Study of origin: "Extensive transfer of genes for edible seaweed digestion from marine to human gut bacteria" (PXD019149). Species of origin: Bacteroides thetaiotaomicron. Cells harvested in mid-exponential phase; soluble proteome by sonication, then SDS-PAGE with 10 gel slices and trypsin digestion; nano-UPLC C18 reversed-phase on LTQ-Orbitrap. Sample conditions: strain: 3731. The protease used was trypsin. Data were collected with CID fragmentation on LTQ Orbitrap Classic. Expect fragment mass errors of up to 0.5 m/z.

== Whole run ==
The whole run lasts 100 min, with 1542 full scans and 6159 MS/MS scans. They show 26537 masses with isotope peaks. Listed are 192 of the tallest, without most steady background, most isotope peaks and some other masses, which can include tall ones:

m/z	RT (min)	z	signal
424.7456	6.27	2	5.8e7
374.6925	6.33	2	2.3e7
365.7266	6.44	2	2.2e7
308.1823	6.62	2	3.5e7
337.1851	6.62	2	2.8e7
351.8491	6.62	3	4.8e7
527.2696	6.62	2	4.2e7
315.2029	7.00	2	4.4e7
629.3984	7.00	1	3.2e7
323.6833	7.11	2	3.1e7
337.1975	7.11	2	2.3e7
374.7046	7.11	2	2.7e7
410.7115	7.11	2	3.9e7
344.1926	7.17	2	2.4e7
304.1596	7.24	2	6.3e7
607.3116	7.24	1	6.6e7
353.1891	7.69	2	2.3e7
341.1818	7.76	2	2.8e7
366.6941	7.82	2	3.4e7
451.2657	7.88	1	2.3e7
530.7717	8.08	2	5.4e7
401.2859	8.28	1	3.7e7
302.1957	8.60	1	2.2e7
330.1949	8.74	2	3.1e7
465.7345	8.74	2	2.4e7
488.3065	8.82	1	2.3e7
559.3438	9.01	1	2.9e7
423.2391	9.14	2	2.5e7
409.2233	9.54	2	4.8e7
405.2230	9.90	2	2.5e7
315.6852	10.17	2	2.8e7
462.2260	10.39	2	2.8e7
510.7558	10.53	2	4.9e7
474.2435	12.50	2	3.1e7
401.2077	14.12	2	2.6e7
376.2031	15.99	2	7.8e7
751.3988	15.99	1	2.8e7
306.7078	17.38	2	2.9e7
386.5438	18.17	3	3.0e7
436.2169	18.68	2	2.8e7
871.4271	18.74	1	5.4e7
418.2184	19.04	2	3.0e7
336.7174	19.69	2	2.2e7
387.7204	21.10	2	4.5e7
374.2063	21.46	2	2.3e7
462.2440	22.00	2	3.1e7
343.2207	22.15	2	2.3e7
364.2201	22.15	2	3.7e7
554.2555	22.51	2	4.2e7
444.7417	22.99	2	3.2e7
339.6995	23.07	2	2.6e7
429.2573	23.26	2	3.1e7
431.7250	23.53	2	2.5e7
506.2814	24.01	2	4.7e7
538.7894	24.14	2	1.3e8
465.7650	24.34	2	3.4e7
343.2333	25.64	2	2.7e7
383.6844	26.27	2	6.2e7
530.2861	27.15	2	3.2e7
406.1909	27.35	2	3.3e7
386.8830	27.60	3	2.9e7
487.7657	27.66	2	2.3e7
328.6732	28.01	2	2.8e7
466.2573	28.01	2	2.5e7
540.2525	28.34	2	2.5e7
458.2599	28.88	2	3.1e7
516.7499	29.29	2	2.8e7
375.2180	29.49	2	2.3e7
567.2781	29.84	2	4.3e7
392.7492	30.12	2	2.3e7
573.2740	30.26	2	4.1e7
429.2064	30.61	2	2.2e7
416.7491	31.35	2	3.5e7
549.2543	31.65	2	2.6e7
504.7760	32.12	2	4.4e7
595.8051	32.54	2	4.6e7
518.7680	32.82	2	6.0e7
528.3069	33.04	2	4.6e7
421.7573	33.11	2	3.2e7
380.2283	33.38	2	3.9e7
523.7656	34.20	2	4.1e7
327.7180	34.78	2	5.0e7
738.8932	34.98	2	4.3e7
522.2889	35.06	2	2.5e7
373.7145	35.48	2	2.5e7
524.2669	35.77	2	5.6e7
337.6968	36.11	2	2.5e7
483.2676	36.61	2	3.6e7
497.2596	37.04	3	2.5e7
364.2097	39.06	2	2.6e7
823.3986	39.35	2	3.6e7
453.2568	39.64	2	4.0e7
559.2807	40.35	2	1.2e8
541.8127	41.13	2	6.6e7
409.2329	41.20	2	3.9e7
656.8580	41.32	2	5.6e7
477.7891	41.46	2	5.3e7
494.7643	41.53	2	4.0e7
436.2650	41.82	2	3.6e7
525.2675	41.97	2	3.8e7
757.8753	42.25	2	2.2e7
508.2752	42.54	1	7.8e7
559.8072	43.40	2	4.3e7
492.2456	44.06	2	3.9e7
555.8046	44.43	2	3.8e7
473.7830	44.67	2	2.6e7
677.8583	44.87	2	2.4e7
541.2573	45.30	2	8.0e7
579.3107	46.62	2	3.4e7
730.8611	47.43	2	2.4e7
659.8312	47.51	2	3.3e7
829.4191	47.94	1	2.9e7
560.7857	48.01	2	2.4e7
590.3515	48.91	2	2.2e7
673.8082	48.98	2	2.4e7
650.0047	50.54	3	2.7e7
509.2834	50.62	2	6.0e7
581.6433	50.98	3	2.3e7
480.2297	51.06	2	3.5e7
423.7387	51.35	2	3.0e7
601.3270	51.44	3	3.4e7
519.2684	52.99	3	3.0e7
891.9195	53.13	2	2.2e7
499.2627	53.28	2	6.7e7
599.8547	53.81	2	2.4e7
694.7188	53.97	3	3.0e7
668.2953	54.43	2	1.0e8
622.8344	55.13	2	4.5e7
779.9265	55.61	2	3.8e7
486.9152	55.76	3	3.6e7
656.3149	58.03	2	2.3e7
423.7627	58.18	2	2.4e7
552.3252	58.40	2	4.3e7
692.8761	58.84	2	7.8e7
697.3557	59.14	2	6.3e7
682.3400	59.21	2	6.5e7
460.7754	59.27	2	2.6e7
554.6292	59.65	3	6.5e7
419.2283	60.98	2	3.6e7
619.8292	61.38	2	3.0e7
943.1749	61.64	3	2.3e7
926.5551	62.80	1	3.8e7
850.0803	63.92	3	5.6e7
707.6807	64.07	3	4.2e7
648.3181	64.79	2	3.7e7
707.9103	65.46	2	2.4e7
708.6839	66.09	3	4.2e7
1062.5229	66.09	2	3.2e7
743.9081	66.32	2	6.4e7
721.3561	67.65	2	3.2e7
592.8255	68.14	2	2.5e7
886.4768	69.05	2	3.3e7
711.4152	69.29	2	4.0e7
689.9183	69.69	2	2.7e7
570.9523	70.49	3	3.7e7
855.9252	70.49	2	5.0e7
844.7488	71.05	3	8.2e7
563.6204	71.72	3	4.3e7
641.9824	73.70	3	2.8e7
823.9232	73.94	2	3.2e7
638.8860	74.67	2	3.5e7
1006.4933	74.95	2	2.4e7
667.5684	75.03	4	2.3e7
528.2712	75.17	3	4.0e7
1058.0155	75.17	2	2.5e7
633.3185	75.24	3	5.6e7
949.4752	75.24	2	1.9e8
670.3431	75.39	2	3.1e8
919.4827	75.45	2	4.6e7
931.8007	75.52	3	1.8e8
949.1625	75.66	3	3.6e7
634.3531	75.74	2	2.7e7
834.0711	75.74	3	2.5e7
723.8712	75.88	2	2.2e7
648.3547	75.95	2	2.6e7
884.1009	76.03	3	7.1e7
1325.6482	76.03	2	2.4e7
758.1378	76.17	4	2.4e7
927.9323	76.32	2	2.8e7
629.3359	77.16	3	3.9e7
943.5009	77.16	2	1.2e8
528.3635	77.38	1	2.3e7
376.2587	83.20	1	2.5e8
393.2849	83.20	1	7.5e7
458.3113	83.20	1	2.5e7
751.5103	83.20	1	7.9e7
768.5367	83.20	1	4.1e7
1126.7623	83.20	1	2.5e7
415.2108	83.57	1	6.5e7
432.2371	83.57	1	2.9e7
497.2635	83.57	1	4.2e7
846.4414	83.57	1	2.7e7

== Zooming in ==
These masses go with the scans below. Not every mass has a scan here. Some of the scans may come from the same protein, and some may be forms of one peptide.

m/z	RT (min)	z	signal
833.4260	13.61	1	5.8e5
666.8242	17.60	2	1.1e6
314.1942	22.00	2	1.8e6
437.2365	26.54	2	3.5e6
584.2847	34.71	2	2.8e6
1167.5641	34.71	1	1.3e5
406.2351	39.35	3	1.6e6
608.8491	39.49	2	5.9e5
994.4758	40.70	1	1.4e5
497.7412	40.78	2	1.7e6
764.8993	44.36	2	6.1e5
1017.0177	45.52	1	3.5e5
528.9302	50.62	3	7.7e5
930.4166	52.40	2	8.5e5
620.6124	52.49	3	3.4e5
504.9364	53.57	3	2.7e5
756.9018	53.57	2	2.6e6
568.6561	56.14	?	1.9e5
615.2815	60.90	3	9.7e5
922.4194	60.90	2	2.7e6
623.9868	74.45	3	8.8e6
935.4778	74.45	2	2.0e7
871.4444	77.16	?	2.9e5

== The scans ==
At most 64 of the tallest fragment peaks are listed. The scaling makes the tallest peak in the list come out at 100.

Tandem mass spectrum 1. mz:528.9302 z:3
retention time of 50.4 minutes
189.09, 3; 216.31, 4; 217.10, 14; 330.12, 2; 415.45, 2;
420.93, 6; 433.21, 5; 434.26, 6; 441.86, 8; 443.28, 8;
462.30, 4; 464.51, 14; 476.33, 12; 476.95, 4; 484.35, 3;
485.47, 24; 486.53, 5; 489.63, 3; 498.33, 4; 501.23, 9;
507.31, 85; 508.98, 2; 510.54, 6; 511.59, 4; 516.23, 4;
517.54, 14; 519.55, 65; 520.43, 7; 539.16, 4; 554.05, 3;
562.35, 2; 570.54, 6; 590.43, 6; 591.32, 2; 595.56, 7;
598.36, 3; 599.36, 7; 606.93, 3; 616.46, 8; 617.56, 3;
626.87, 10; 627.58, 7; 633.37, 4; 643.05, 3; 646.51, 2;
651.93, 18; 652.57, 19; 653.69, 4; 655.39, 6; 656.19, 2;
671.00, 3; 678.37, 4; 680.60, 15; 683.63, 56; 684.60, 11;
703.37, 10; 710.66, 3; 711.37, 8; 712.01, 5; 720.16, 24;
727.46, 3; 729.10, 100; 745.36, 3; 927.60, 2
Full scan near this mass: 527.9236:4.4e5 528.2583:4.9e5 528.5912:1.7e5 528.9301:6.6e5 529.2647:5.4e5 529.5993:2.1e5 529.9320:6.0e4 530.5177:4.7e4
Fragment annotation:
729.10	y11++
485.47	y7++
720.16	b11++ or y11-H2O++
680.60	y10++
476.33	y7-H2O++
703.37	y5+
441.86	b7++
616.46	b5+
590.43	y4+
420.93	y6++
655.39	b10++
498.33	b8++
462.30	y3+
606.93	y9++
617.56	b5+ isotope
745.36	b6+
591.32	y4+ isotope
562.35	b9++
Rank 1: KPFNEEHLQWEK [99%]
From: Nitroreductase (nfrA1_2, A0A0N7I9S5)

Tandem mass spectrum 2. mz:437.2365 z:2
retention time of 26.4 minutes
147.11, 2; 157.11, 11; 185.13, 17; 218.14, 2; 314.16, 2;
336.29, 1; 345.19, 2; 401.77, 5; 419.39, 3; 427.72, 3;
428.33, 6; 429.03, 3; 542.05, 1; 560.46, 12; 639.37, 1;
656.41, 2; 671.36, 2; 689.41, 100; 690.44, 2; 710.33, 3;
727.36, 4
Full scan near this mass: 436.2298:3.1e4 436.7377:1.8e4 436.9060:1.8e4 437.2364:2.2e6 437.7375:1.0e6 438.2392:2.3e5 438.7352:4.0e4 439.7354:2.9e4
Fragment annotation:
689.41	y6+
185.13	b2+
560.46	y5+
157.11	a2+
401.77	y7++
727.36	b7+
710.33	b7-NH3+
218.14	y2+
690.44	y6+ isotope
671.36	y6-H2O+
656.41	b6+
147.11	y1+
Rank 1: ALEDNIAK [99%]
From: DUF3467 domain-containing protein (BatF92_39790, A0A679HP80)

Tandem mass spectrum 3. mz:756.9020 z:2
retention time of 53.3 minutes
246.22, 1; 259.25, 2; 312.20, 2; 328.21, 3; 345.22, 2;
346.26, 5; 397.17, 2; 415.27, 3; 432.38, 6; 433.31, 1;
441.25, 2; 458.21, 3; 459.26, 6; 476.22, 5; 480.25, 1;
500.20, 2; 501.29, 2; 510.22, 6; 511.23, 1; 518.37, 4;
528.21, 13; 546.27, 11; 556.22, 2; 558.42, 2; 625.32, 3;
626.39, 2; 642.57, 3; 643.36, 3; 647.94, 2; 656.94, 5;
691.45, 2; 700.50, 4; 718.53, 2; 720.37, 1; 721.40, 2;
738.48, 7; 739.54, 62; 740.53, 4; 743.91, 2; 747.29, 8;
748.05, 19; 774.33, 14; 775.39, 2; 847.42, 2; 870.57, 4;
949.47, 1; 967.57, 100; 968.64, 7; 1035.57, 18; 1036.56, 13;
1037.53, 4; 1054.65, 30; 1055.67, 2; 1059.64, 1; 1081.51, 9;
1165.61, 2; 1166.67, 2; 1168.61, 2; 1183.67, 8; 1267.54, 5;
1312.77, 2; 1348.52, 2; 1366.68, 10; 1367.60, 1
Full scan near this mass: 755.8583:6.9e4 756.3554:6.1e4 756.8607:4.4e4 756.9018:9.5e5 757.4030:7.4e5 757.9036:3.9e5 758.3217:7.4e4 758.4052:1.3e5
Fragment annotation:
967.57	y9+
739.54	y7+
1054.65	y10+
748.05	precursor-H2O++
774.33	b7+
528.21	b5-H2O+
546.27	b5+
1366.68	b13+
1081.51	b10+
1183.67	y11+
968.64	y9+ isotope
432.38	y4+
459.26	b4+
1267.54	b12+
656.94	y12++
870.57	y8+
740.53	y7+ isotope
518.37	a5+
700.50	y13++
625.32	b6-H2O+
415.27	y4-NH3+
643.36	b6+
642.57	y6+
328.21	y3-NH3+
647.94	y12-H2O++
312.20	b3-H2O+
1168.61	b11+
1055.67	y10+ isotope
441.25	b4-H2O+
626.39	b6-H2O+ isotope
775.39	b7+ isotope
433.31	y4+ isotope
1367.60	b13+ isotope
246.22	y2+
Rank 1: ISEESPMPPLSVVK [99%]
From: DUF3467 domain-containing protein (BatF92_39790, A0A679HP80)

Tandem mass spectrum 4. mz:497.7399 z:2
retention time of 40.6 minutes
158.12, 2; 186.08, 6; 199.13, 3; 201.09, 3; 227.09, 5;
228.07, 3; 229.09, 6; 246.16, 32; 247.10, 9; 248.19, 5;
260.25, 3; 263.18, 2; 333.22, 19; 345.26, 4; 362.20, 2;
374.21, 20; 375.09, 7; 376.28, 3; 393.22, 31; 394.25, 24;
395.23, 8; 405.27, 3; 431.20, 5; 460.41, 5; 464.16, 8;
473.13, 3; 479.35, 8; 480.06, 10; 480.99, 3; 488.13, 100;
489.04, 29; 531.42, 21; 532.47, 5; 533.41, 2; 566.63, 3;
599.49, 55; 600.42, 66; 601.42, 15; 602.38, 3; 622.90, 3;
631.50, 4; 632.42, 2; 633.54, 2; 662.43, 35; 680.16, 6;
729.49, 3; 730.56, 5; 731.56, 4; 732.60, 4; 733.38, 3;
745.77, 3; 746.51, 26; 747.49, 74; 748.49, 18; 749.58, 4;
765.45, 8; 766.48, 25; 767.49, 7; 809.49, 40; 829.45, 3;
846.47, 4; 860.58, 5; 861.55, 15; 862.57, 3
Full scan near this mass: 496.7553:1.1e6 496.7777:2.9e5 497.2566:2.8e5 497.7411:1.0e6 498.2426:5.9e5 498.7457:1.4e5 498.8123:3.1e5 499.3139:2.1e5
Fragment annotation:
809.49	y7+
662.43	y6+
246.16	y2+
531.42	y5+
333.22	b3+
186.08	b2+
460.41	y4+
532.47	y5+ isotope
345.26	y3+
405.27	y7++
Rank 1: NAFMADVAR [99%]
From: HIT family protein (BatF92_10550, A0A1H7PZA9)

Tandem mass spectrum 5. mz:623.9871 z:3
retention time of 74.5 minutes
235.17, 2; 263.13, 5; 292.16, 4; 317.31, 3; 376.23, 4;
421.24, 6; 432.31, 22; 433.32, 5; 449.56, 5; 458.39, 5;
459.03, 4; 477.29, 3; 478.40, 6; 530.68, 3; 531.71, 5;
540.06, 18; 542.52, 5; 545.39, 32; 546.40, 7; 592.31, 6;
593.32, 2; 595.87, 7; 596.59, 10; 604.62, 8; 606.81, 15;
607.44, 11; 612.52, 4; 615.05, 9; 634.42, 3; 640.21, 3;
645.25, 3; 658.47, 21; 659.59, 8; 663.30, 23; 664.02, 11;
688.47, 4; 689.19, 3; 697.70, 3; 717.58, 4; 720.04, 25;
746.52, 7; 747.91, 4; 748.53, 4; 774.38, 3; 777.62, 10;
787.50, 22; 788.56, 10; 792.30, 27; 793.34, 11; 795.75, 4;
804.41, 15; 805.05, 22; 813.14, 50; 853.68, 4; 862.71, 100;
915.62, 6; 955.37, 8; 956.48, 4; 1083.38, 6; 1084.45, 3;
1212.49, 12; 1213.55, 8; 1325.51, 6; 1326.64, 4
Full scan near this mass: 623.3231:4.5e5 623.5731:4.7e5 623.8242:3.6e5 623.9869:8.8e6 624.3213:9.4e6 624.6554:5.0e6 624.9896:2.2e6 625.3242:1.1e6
Fragment annotation:
862.71	b15++
813.14	b14++
545.39	y5+
792.30	b7+
720.04	b12++
663.30	b6+ or b11++
432.31	y4+
787.50	y7+
658.47	y6+
540.06	y9++
804.41	y14++
606.81	b10++
1212.49	b10+
793.34	b7+ isotope
788.56	y7+ isotope
777.62	b13++
1213.55	b10+ isotope
659.59	y6+ isotope
955.37	b8+
546.40	y5+ isotope
915.62	y8+
478.40	b8++
592.31	b5+
1083.38	b9+
1325.51	b11+
458.39	y8++
263.13	b2+
433.32	y4+ isotope
747.91	y13++
1326.64	b11+ isotope
376.23	b3+
956.48	b8+ isotope
477.29	b4+
317.31	y3+
774.38	b7-H2O+
645.25	b6-H2O+
1084.45	b9+ isotope
235.17	a2+
593.32	b5+ isotope
Rank 1: VYLTDAEYQELIDAVK [99%]
From: HIT family protein (BatF92_10550, A0A1H7PZA9)

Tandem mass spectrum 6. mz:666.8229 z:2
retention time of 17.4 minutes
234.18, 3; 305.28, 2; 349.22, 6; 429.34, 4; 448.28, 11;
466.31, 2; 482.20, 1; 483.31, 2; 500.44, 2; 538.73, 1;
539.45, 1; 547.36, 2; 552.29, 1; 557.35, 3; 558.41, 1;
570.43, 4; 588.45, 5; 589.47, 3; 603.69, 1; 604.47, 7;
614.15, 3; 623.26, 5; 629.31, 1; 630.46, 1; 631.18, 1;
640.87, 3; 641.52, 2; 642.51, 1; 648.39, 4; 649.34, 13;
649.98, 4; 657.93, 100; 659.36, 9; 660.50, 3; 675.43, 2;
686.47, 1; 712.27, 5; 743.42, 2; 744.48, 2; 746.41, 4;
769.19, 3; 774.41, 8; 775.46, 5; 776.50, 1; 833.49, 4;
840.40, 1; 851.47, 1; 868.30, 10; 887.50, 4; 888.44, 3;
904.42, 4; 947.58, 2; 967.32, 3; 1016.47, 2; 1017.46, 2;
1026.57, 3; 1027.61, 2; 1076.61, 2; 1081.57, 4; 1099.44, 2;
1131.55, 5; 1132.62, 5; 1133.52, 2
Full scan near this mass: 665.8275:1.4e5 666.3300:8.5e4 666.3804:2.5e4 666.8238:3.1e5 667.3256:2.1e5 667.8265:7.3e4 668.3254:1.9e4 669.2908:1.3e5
Fragment annotation:
657.93	precursor-H2O++
448.28	y4+
868.30	b9-NH3+
604.47	y6+
349.22	y3+
712.27	b7-NH3+
833.49	y9+
1081.57	b11-H2O+
746.41	y8+
234.18	y2+
675.43	y7+
1099.44	b11+
547.36	y5+
Rank 1: QQENSAAGVVDSK [99%]
From: Copper resistance protein NlpE (DW011_25635, A0A0P0F3A9)

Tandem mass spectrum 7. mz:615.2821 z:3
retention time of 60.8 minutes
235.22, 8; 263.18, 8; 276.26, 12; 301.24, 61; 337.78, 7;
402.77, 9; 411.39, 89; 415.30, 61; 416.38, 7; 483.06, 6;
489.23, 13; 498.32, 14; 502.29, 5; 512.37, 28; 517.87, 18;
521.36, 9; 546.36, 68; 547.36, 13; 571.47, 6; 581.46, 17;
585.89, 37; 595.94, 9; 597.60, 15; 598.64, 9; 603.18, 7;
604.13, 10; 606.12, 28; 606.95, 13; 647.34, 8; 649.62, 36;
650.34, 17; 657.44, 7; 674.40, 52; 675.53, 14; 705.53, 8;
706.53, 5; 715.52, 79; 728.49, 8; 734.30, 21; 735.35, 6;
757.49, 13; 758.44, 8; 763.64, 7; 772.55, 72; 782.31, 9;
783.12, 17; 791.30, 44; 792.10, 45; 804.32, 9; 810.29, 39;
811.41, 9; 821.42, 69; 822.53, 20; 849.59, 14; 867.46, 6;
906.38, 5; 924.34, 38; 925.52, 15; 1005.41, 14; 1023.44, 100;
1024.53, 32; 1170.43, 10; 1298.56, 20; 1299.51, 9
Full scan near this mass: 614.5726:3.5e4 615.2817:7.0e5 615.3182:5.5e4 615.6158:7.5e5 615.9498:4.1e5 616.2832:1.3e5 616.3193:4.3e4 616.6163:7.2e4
Fragment annotation:
1023.44	b10+
411.39	y7++
715.52	b13++
772.55	b14++
821.42	y7+
546.36	y5+
301.24	y3+
415.30	y4+
674.40	y6+
791.30	y15++
810.29	b7+
924.34	b9+
585.89	b11++
649.62	b12++
1024.53	b10+ isotope
512.37	b10++
734.30	y14++
1298.56	b12+
822.53	y7+ isotope
517.87	y10++
925.52	b9+ isotope
1005.41	b10-H2O+
675.53	y6+ isotope
849.59	b16++
489.23	y9++
547.36	y5+ isotope
1170.43	b11+
804.32	y7-NH3+
782.31	a7+ or y15-H2O++
811.41	b7+ isotope
1299.51	b12+ isotope
705.53	y13++
235.22	a2+
263.18	b2+
647.34	b6+
416.38	y4+ isotope
337.78	y6++
867.46	b8+
906.38	b9-H2O+
Rank 1: YVDGPDYGGVFQMNPGK [99%]
From: HIT family protein (BatF92_10550, A0A1H7PZA9)

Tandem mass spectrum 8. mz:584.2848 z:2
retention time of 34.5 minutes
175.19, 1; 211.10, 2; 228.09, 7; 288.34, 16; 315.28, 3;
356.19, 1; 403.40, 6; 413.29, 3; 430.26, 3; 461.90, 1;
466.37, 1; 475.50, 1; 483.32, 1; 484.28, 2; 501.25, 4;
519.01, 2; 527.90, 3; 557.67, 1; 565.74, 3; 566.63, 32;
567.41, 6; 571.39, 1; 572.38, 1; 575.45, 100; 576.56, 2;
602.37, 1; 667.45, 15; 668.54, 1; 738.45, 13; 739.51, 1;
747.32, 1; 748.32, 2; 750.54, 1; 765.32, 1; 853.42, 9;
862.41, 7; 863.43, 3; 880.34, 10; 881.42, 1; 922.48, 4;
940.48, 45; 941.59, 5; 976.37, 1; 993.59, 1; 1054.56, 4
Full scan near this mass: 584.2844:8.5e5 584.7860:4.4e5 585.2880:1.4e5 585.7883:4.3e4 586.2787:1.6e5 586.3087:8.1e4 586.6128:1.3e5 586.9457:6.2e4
Fragment annotation:
575.45	precursor-H2O++
940.48	y8+
288.34	y2+
667.45	y5+
738.45	y6+
880.34	b8+
853.42	y7+
228.09	b2+
862.41	b8-H2O+
403.40	y3+
941.59	y8+ isotope
1054.56	y9+
922.48	y8-H2O+
501.25	b5+
315.28	b3+
413.29	b4-NH3+
527.90	y9++
430.26	b4+
483.32	b5-H2O+
739.51	y6+ isotope
881.42	b8+ isotope
668.54	y5+ isotope
602.37	b6+
175.19	y1+
Rank 1: INSDATYDLR [99%]
From: Copper resistance protein NlpE (DW011_25635, A0A0P0F3A9)

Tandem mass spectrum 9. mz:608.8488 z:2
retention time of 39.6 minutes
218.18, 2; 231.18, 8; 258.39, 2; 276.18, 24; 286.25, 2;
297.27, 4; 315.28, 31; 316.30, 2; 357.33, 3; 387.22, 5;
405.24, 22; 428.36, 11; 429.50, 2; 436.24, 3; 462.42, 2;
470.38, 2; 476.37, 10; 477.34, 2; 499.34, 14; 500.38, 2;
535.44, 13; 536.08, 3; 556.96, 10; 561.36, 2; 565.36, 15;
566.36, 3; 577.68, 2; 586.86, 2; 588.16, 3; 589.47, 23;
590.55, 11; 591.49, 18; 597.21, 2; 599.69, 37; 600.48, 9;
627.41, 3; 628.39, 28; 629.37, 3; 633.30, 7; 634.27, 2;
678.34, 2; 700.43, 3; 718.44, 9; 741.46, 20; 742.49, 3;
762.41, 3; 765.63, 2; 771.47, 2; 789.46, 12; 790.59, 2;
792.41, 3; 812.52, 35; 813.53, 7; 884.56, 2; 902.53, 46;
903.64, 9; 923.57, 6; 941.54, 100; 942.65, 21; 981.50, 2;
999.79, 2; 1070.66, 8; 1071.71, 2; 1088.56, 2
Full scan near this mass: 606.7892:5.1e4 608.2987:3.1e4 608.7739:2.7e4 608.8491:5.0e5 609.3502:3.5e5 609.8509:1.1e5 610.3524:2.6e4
Fragment annotation:
941.54	y9+
902.53	b8+
599.69	precursor-H2O++
812.52	y8+
315.28	y3+
628.39	y6+
276.18	b2+
589.47	b5+
405.24	b3+
942.65	y9+ isotope
741.46	y7+
499.34	y5+
535.44	y10++
789.46	b7+
428.36	y4+
590.55	b5+ isotope
476.37	b4+
718.44	b6+
903.64	b8+ isotope
1070.66	b10+
813.53	y8+ isotope
923.57	y9-H2O+
387.22	b3-H2O+
297.27	y3-H2O+
700.43	b6-H2O+
742.49	y7+ isotope
629.37	y6+ isotope
771.47	b7-H2O+
981.50	b9-H2O+
884.56	b8-H2O+
477.34	b4+ isotope
1071.71	b10+ isotope
500.38	y5+ isotope
790.59	b7+ isotope
561.36	a5+
429.50	y4+ isotope
218.18	y2+
Rank 1: FKEAIEALPAK [99%]
From: Dabb family protein (BatF92_14550, A0A0P0FRP1)

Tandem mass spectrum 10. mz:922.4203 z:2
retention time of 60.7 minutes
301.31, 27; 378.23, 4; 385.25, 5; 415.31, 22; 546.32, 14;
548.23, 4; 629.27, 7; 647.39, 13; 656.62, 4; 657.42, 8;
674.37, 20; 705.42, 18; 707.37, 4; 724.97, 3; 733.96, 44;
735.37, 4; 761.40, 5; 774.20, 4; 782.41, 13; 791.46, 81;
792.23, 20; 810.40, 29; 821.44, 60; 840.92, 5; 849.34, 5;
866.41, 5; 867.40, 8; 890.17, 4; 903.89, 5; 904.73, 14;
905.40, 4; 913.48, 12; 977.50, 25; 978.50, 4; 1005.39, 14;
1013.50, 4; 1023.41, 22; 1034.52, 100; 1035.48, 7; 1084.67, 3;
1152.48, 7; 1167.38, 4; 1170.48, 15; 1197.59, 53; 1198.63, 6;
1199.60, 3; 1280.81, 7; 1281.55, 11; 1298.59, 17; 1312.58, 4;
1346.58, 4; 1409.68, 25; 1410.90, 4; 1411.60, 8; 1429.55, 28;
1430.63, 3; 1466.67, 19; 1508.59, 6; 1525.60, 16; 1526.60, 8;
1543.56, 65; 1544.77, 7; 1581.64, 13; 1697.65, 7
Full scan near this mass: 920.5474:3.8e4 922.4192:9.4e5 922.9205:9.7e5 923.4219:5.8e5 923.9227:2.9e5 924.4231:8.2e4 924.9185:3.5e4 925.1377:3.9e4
Same neutral mass as scan 7, in a different charge state and at about the same time. Shared peaks include that scan's y3+, y4+, y5+, y6+, y7+, y13++, y14++ and y15++.
Fragment annotation:
1034.52	y10+
791.46	y15++
1543.56	b14+
821.44	y7+
1197.59	y11+
733.96	y14++
810.40	b7+
1429.55	b13+
301.31	y3+
977.50	y9+
1409.68	y13+
1023.41	b10+
415.31	y4+
674.37	y6+
1466.67	y14+
705.42	y13++
1298.59	b12+
1525.60	b14-H2O+
1170.48	b11+
546.32	y5+
1005.39	b10-H2O+
647.39	b6+
782.41	a7+ or y15-H2O++
1581.64	y15+
913.48	precursor-H2O++
1281.55	b12-NH3+
1526.60	b14-H2O+ isotope
1411.60	b13-H2O+
867.40	b8+
1152.48	b11-H2O+
629.27	b6-H2O+
1035.48	y10+ isotope
1697.65	b16+
1198.63	y11+ isotope
849.34	b8-H2O+
840.92	y16++
1312.58	y12+
978.50	y9+ isotope
378.23	b3+
1430.63	b13+ isotope
724.97	y14-H2O++
Rank 1: YVDGPDYGGVFQMNPGK [99%]
From: HIT family protein (BatF92_10550, A0A1H7PZA9)

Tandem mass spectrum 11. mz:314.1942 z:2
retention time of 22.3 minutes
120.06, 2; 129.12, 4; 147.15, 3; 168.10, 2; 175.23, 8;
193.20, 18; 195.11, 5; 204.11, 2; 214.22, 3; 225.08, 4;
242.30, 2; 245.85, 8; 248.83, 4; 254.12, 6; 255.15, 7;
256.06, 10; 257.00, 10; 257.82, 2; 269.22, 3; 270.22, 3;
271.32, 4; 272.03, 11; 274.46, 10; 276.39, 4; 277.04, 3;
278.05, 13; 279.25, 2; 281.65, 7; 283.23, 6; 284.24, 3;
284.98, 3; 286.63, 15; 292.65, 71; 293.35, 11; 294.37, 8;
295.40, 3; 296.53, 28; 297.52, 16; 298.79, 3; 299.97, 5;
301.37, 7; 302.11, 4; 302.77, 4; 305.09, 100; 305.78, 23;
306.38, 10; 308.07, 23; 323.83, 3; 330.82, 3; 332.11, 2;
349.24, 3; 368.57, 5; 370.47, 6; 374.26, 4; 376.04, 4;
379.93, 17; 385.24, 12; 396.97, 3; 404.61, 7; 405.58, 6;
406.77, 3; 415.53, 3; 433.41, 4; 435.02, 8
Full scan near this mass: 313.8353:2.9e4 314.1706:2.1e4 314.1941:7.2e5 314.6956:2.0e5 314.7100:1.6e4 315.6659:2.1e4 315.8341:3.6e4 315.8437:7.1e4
Fragment annotation: no assignments
Rank 1: unidentified

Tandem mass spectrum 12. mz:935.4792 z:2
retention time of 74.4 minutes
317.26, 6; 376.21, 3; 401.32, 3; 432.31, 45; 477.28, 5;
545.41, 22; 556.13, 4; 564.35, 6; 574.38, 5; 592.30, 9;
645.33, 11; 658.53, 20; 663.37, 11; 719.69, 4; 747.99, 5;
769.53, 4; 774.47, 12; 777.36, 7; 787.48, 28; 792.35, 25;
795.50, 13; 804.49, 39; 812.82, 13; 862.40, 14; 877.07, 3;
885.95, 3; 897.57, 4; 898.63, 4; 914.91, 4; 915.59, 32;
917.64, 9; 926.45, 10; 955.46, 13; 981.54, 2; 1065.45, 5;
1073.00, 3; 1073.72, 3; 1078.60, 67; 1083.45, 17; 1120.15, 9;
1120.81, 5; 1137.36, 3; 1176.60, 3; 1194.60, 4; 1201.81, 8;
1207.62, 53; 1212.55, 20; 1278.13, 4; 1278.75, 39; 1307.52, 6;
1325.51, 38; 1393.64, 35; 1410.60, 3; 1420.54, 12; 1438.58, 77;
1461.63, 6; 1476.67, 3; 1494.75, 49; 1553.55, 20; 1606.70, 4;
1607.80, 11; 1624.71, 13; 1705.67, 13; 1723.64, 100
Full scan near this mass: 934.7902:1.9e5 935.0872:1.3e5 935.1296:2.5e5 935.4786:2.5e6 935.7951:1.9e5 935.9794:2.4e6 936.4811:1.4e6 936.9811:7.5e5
The same neutral mass as scan 5, in a different charge state and at about the same time. Shared peaks include that scan's y3+, y4+, y5+, y6+, y7+, y8+, y13++ and y14++.
Fragment annotation:
1723.64	b15+
1438.58	b12+
1078.60	y9+
1207.62	y10+
1494.75	y13+
432.31	y4+
804.49	y14++
1278.75	y11+
1325.51	b11+
1393.64	y12+
915.59	y8+
787.48	y7+
792.35	b7+
545.41	y5+
658.53	y6+
1212.55	b10+
1553.55	b13+
1083.45	b9+
795.50	y14-H2O++
1705.67	b15-H2O+
955.46	b8+
1624.71	b14+
774.47	b7-H2O+
1420.54	b12-H2O+
663.37	b6+
645.33	b6-H2O+
1607.80	y14+
926.45	precursor-H2O++
592.30	b5+
564.35	a5+
1307.52	b11-H2O+
317.26	y3+
574.38	b5-H2O+
1065.45	b9-H2O+
747.99	y13++
477.28	b4+
1606.70	b14-H2O+
897.57	y8-H2O+
1194.60	b10-H2O+
769.53	y7-H2O+
885.95	y15++
376.21	b3+
877.07	y15-H2O++
1476.67	y13-H2O+
Rank 1: VYLTDAEYQELIDAVK [99%]
From: HIT family protein (BatF92_10550, A0A1H7PZA9)

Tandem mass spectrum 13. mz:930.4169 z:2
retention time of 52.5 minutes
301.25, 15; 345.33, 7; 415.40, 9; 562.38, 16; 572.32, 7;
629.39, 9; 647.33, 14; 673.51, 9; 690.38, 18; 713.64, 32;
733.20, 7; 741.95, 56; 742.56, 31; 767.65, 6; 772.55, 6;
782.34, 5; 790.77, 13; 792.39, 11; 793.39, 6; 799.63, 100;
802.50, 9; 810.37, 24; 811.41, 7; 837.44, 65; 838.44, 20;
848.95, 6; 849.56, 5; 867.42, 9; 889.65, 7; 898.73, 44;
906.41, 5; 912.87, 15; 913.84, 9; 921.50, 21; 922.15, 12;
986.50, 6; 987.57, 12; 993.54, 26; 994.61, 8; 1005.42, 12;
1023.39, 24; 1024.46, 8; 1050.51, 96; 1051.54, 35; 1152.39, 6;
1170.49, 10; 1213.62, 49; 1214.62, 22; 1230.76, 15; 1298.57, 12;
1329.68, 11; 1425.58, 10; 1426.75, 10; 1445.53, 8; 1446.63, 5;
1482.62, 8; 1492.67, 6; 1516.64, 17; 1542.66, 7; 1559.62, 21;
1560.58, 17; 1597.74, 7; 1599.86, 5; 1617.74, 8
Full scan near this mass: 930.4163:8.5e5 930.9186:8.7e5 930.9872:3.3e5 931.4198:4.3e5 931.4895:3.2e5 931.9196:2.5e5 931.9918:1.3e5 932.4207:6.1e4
Against scan 10, the neutral mass is about 15.99 Da heavier. The peaks in common include scan 10's b6+, b7+, b8+, b10+, b11+, b12+, y3+ and y4+. Shifted by that mass: scan 10's b13+ to 1445.53, b14+ to 1559.62, y5+ to 562.38, y6+ to 690.38, y7+ to 837.44.
Fragment annotation:
799.63	y15++
1050.51	y10+
837.44	y7+
741.95	y14++
1213.62	y11+
1051.54	y10+ isotope
713.64	y13++
993.54	y9+
810.37	b7+
1023.39	b10+
1214.62	y11+ isotope
1559.62	b14+
921.50	precursor-H2O++
838.44	y7+ isotope
690.38	y6+
1560.58	b14+ isotope
562.38	y5+
301.25	y3+
647.33	b6+
1298.57	b12+
1005.42	b10-H2O+
792.39	b7-H2O+
1425.58	y13+
1170.49	b11+
1426.75	y13+ isotope
415.40	y4+
867.42	b8+
629.39	b6-H2O+
1024.46	b10+ isotope
994.61	y9+ isotope
1445.53	b13+
1482.62	y14+
811.41	b7+ isotope
1597.74	y15+
1542.66	b14-NH3+
848.95	y16++
782.34	a7+
1446.63	b13+ isotope
906.41	b9-H2O+
Rank 1: YVDGPDYGGVFQM[Oxidation]NPGK [99%]
From: HIT family protein (BatF92_10550, A0A1H7PZA9)

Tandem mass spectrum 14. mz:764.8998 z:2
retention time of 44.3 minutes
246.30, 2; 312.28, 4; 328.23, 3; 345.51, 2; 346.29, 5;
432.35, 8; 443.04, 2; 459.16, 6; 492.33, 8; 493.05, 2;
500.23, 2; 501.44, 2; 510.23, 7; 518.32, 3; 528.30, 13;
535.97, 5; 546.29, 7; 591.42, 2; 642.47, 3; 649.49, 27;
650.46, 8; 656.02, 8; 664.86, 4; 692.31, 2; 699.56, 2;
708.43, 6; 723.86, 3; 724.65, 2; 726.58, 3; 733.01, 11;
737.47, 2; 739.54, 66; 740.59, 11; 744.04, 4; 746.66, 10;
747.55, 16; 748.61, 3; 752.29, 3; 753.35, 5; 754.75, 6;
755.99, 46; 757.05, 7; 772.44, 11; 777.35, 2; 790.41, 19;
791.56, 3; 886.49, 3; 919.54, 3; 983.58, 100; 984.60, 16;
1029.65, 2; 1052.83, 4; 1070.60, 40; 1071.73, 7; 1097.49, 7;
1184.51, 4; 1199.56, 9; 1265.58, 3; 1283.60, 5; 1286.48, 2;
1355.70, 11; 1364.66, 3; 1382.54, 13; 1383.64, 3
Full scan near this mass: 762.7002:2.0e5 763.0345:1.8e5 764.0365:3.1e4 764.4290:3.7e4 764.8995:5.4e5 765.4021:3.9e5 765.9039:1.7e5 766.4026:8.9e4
Against scan 3, the neutral mass is about 16.00 Da heavier. Recurring here: scan 3's b4+, b5+, y2+, y4+, y6+ and y7+. Moved by the same mass: that scan's b7+ to 790.41, b10+ to 1097.49, b11+ to 1184.51, b12+ to 1283.60, y8+ to 886.49.
Fragment annotation:
983.58	y9+
739.54	y7+
755.99	precursor-H2O++
1070.60	y10+
790.41	b7+
984.60	y9+ isotope
528.30	b5-H2O+
772.44	b7-H2O+
740.59	y7+ isotope
1199.56	y11+
492.33	y9++
432.35	y4+
656.02	y12-H2O++
1097.49	b10+
546.29	b5+
1071.73	y10+ isotope
708.43	y13++
459.16	b4+
1283.60	b12+
535.97	y10++
1184.51	b11+
312.28	b3-H2O+
664.86	y12++
1265.58	b12-H2O+
886.49	y8+
518.32	a5+
642.47	y6+
791.56	b7+ isotope
1364.66	b13-H2O+
328.23	y3-NH3+
246.30	y2+
Rank 1: ISEESPM[Oxidation]PPLSVVK [99%]
From: DUF3467 domain-containing protein (BatF92_39790, A0A679HP80)

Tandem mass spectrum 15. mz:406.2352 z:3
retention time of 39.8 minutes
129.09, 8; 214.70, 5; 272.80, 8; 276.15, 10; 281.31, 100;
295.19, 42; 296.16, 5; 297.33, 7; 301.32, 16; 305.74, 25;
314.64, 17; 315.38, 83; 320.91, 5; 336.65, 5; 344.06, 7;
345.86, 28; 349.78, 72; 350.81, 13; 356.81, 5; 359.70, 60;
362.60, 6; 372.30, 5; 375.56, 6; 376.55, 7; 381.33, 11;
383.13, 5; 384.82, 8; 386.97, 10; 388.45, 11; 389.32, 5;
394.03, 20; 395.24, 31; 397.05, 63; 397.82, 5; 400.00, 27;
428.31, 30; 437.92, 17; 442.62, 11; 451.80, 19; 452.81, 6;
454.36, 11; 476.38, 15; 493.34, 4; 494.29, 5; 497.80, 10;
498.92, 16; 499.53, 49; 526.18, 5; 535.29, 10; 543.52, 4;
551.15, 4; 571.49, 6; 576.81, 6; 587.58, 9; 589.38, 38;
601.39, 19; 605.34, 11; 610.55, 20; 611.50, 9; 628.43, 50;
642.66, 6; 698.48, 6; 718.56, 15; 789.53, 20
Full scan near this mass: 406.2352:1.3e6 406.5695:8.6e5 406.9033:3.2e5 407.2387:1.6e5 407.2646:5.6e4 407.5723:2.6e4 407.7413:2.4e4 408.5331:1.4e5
The same neutral mass as scan 9, in a different charge state and at about the same time. Shared peaks include that scan's b5+, b6+, b7+, y3+, y4+, y5+, y6+ and y10++.
Fragment annotation:
315.38	y3+
359.70	b6++
628.43	y6+
499.53	y5+
295.19	b5++
589.38	b5+
395.24	b7++
428.31	y4+
789.53	b7+
451.80	b8++
476.38	b4+
718.56	b6+
276.15	b2+
535.29	y10++
297.33	y3-H2O+
571.49	b5-H2O+
Rank 1: FKEAIEALPAK [99%]
From: Dabb family protein (BatF92_14550, A0A0P0FRP1)

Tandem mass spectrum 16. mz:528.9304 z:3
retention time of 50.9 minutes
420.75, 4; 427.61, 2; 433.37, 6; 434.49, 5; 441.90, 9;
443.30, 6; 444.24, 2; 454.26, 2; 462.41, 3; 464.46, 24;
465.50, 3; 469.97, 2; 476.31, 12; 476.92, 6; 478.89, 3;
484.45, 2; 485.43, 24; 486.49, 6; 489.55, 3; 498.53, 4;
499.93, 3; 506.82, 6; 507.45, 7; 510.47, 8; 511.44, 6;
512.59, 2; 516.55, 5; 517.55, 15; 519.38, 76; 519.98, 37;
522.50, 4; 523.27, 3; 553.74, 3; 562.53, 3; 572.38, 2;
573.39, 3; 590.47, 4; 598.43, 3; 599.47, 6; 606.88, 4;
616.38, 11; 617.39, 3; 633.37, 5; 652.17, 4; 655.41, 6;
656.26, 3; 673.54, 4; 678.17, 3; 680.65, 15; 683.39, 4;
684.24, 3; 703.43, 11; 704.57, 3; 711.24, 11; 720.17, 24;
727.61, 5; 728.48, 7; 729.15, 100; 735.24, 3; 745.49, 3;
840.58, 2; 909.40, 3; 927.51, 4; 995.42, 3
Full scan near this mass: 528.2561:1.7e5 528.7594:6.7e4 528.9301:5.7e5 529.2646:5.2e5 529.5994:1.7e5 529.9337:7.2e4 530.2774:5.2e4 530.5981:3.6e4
The same precursor as scan 1. Shared peaks include scan 1's b5+, b6+, b7++, y5+, y7++, y10++ and y11++.
Fragment annotation:
729.15	y11++
720.17	b11++ or y11-H2O++
485.43	y7++
680.65	y10++
476.31	y7-H2O++
616.38	b5+
711.24	b11-H2O++ or b11-NH3++
703.43	y5+
441.90	b7++
745.49	b6+
704.57	y5+ isotope
617.39	b5+ isotope
995.42	b8+
840.58	y6+
Rank 1: KPFNEEHLQWEK [99%]
From: Nitroreductase (nfrA1_2, A0A0N7I9S5)

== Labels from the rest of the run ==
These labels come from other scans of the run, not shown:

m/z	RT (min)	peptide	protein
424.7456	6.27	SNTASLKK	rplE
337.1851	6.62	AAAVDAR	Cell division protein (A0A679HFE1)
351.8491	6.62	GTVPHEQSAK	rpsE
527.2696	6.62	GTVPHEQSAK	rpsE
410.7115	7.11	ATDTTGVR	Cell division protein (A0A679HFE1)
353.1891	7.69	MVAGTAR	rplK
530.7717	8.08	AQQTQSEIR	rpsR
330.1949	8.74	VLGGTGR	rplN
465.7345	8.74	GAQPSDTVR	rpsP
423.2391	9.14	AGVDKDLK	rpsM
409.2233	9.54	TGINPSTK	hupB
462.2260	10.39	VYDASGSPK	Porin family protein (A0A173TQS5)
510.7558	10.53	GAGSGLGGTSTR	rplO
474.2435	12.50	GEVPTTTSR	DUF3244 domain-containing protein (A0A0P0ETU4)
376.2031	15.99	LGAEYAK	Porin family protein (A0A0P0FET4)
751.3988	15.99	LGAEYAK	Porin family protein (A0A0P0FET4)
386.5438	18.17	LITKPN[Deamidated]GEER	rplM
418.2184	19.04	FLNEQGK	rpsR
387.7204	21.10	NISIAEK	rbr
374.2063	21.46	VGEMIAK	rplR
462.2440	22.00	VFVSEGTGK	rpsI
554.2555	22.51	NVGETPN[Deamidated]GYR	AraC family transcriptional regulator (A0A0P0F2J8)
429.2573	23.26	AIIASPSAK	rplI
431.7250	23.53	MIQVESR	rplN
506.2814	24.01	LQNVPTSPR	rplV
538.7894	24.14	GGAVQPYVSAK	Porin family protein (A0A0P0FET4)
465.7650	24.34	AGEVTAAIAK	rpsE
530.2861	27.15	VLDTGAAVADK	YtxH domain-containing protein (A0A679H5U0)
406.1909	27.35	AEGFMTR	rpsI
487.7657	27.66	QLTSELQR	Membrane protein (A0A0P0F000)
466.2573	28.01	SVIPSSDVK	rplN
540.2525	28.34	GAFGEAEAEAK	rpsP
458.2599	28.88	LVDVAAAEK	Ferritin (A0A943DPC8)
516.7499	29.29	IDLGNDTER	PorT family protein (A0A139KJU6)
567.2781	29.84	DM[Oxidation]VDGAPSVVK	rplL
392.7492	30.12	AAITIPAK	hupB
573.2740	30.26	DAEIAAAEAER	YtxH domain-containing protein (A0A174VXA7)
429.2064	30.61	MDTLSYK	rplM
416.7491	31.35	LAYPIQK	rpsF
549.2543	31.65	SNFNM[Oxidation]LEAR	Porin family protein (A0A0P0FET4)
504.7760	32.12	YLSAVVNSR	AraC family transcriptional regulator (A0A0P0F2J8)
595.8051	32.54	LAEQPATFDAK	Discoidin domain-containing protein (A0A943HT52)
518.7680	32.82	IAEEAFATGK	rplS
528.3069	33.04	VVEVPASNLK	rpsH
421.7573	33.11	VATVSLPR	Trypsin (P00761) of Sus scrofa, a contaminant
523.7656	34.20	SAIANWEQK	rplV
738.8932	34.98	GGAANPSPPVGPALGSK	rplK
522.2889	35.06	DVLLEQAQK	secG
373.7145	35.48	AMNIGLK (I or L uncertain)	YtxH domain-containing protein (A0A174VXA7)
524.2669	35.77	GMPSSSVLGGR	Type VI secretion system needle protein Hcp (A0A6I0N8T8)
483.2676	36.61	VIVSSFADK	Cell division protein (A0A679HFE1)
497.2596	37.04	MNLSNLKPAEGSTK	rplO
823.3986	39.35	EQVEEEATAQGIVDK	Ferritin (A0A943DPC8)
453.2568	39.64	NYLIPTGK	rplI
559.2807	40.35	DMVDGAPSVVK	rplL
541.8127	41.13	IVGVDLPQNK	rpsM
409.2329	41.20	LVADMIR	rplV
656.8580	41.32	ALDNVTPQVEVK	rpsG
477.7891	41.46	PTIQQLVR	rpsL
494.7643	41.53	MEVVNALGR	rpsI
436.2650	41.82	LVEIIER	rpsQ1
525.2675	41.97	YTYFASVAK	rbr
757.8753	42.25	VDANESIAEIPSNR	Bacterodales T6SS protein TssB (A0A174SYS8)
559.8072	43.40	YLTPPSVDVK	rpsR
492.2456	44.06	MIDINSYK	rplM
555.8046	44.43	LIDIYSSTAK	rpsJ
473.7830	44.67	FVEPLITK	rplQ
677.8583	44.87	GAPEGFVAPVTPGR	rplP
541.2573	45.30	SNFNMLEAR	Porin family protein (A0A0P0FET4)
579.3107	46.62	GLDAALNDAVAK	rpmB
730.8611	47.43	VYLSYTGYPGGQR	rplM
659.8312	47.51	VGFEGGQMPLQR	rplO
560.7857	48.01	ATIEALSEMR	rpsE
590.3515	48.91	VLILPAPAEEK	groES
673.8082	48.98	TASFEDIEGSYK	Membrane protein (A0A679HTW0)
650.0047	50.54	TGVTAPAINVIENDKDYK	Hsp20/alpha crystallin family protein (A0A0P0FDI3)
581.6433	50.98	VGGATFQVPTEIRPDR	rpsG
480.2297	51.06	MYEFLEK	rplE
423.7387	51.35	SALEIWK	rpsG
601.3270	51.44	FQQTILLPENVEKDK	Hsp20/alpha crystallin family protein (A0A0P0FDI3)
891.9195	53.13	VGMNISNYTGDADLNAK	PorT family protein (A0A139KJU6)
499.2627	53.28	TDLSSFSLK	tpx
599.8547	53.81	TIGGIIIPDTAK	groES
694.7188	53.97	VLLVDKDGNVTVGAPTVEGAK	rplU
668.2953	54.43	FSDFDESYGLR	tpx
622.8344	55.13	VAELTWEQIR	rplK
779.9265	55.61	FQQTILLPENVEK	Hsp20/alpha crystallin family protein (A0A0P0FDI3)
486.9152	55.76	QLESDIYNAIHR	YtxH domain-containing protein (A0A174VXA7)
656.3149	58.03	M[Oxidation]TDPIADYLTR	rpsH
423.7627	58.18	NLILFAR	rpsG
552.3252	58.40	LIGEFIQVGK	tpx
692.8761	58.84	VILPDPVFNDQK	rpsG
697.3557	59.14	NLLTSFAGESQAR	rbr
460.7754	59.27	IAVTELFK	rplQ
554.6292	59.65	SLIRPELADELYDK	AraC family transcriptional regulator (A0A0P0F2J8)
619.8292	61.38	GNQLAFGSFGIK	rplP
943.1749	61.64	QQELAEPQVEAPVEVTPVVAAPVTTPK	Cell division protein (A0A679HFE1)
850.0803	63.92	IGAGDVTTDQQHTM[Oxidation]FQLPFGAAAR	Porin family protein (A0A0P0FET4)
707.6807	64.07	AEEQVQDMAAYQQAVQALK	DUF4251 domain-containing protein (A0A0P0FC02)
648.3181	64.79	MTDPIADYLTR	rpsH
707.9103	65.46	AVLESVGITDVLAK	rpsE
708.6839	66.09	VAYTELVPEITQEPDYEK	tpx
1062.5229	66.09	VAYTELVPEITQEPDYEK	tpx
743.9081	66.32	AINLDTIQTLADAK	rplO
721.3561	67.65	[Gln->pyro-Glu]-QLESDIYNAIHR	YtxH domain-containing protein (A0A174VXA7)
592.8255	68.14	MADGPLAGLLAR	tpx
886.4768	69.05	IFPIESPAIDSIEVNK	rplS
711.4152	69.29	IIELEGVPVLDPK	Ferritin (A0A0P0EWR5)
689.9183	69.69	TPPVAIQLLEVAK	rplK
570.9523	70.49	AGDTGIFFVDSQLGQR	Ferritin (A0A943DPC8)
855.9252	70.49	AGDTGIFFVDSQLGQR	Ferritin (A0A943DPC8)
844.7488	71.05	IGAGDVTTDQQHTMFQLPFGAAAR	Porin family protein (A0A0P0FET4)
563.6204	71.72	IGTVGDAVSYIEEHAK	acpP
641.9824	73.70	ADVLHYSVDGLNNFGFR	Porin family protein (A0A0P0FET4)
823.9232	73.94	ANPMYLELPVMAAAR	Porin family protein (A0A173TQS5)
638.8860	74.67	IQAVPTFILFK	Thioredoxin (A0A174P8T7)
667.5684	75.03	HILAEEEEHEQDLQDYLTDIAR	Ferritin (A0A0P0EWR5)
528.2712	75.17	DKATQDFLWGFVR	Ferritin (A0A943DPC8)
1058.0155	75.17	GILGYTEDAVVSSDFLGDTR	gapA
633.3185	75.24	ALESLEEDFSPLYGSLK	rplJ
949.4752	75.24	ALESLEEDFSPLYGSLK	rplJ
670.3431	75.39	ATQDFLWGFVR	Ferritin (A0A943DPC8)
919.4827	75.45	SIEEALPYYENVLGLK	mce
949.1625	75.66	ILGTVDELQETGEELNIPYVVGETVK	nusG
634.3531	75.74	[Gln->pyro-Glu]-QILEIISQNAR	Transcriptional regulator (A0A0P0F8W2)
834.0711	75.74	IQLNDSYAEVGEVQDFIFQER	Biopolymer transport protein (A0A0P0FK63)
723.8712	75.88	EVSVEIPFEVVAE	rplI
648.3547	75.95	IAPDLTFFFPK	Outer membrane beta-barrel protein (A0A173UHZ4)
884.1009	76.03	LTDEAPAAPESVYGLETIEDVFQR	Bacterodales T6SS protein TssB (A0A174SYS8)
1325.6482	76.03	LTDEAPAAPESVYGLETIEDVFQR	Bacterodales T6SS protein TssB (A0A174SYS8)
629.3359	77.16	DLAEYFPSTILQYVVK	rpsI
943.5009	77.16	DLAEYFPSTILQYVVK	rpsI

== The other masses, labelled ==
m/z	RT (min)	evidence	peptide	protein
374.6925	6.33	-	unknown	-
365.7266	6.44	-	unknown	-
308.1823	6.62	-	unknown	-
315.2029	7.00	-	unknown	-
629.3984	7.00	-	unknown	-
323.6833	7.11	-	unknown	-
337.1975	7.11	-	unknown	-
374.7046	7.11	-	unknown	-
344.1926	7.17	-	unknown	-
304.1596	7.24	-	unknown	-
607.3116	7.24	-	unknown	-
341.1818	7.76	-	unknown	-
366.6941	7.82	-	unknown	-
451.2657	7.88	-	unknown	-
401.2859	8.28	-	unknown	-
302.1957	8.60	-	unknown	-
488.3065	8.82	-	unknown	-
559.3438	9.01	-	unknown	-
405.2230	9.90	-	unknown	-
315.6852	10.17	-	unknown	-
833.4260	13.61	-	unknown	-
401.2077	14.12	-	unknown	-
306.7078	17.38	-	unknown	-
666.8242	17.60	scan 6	QQENSAAGVVDSK	Copper resistance protein NlpE (A0A0P0F3A9)
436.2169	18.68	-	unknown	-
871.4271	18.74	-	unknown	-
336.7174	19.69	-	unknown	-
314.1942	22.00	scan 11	unknown	-
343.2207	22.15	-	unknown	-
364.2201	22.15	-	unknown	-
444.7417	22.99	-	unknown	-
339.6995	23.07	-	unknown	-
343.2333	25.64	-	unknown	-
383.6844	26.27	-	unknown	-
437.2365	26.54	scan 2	ALEDNIAK	DUF3467 domain-containing protein (A0A679HP80)
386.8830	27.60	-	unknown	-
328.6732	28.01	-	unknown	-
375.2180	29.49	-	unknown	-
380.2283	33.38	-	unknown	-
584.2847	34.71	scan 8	INSDATYDLR	Copper resistance protein NlpE (A0A0P0F3A9)
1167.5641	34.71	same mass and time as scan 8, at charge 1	INSDATYDLR	Copper resistance protein NlpE (A0A0P0F3A9)
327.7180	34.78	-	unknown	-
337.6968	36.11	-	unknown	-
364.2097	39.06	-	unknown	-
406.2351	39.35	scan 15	FKEAIEALPAK	Dabb family protein (A0A0P0FRP1)
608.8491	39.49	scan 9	FKEAIEALPAK	Dabb family protein (A0A0P0FRP1)
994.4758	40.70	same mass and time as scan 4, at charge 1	NAFMADVAR	HIT family protein (A0A1H7PZA9)
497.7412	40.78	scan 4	NAFMADVAR	HIT family protein (A0A1H7PZA9)
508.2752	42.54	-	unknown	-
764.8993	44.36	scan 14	ISEESPM[Oxidation]PPLSVVK	DUF3467 domain-containing protein (A0A679HP80)
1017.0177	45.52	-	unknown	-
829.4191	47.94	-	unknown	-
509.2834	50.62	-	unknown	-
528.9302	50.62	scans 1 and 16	KPFNEEHLQWEK	Nitroreductase (A0A0N7I9S5)
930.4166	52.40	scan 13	YVDGPDYGGVFQM[Oxidation]NPGK	HIT family protein (A0A1H7PZA9)
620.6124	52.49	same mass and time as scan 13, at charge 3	YVDGPDYGGVFQM[Oxidation]NPGK	HIT family protein (A0A1H7PZA9)
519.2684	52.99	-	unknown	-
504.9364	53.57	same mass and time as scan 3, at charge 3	ISEESPMPPLSVVK	DUF3467 domain-containing protein (A0A679HP80)
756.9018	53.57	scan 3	ISEESPMPPLSVVK	DUF3467 domain-containing protein (A0A679HP80)
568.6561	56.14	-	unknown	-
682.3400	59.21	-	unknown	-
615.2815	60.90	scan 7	YVDGPDYGGVFQMNPGK	HIT family protein (A0A1H7PZA9)
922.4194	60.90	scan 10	YVDGPDYGGVFQMNPGK	HIT family protein (A0A1H7PZA9)
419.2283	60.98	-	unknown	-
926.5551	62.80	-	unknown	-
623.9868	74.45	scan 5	VYLTDAEYQELIDAVK	HIT family protein (A0A1H7PZA9)
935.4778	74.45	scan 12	VYLTDAEYQELIDAVK	HIT family protein (A0A1H7PZA9)
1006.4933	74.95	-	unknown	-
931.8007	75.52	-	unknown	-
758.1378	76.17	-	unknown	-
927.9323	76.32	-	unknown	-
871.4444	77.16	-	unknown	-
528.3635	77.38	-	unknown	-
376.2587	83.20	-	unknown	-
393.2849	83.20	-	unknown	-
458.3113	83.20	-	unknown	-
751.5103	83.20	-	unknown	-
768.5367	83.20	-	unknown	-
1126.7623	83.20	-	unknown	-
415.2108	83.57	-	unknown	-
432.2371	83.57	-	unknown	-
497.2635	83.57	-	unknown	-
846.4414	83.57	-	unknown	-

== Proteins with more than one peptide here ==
- Scans 2, 3 and 14: 2 peptides of DUF3467 domain-containing protein (BatF92_39790, A0A679HP80). These scans cover residues 95-102 and 112-125 of its 128 residues.
- Scans 4, 5, 7, 10, 12 and 13: 3 peptides of HIT family protein (BatF92_10550, A0A1H7PZA9). These scans cover residues 64-72 and 106-138 of its 141 residues.
- Scans 6 and 8: 2 peptides of Copper resistance protein NlpE (DW011_25635, A0A0P0F3A9). These scans cover residues 29-41 and 67-76 of its 145 residues.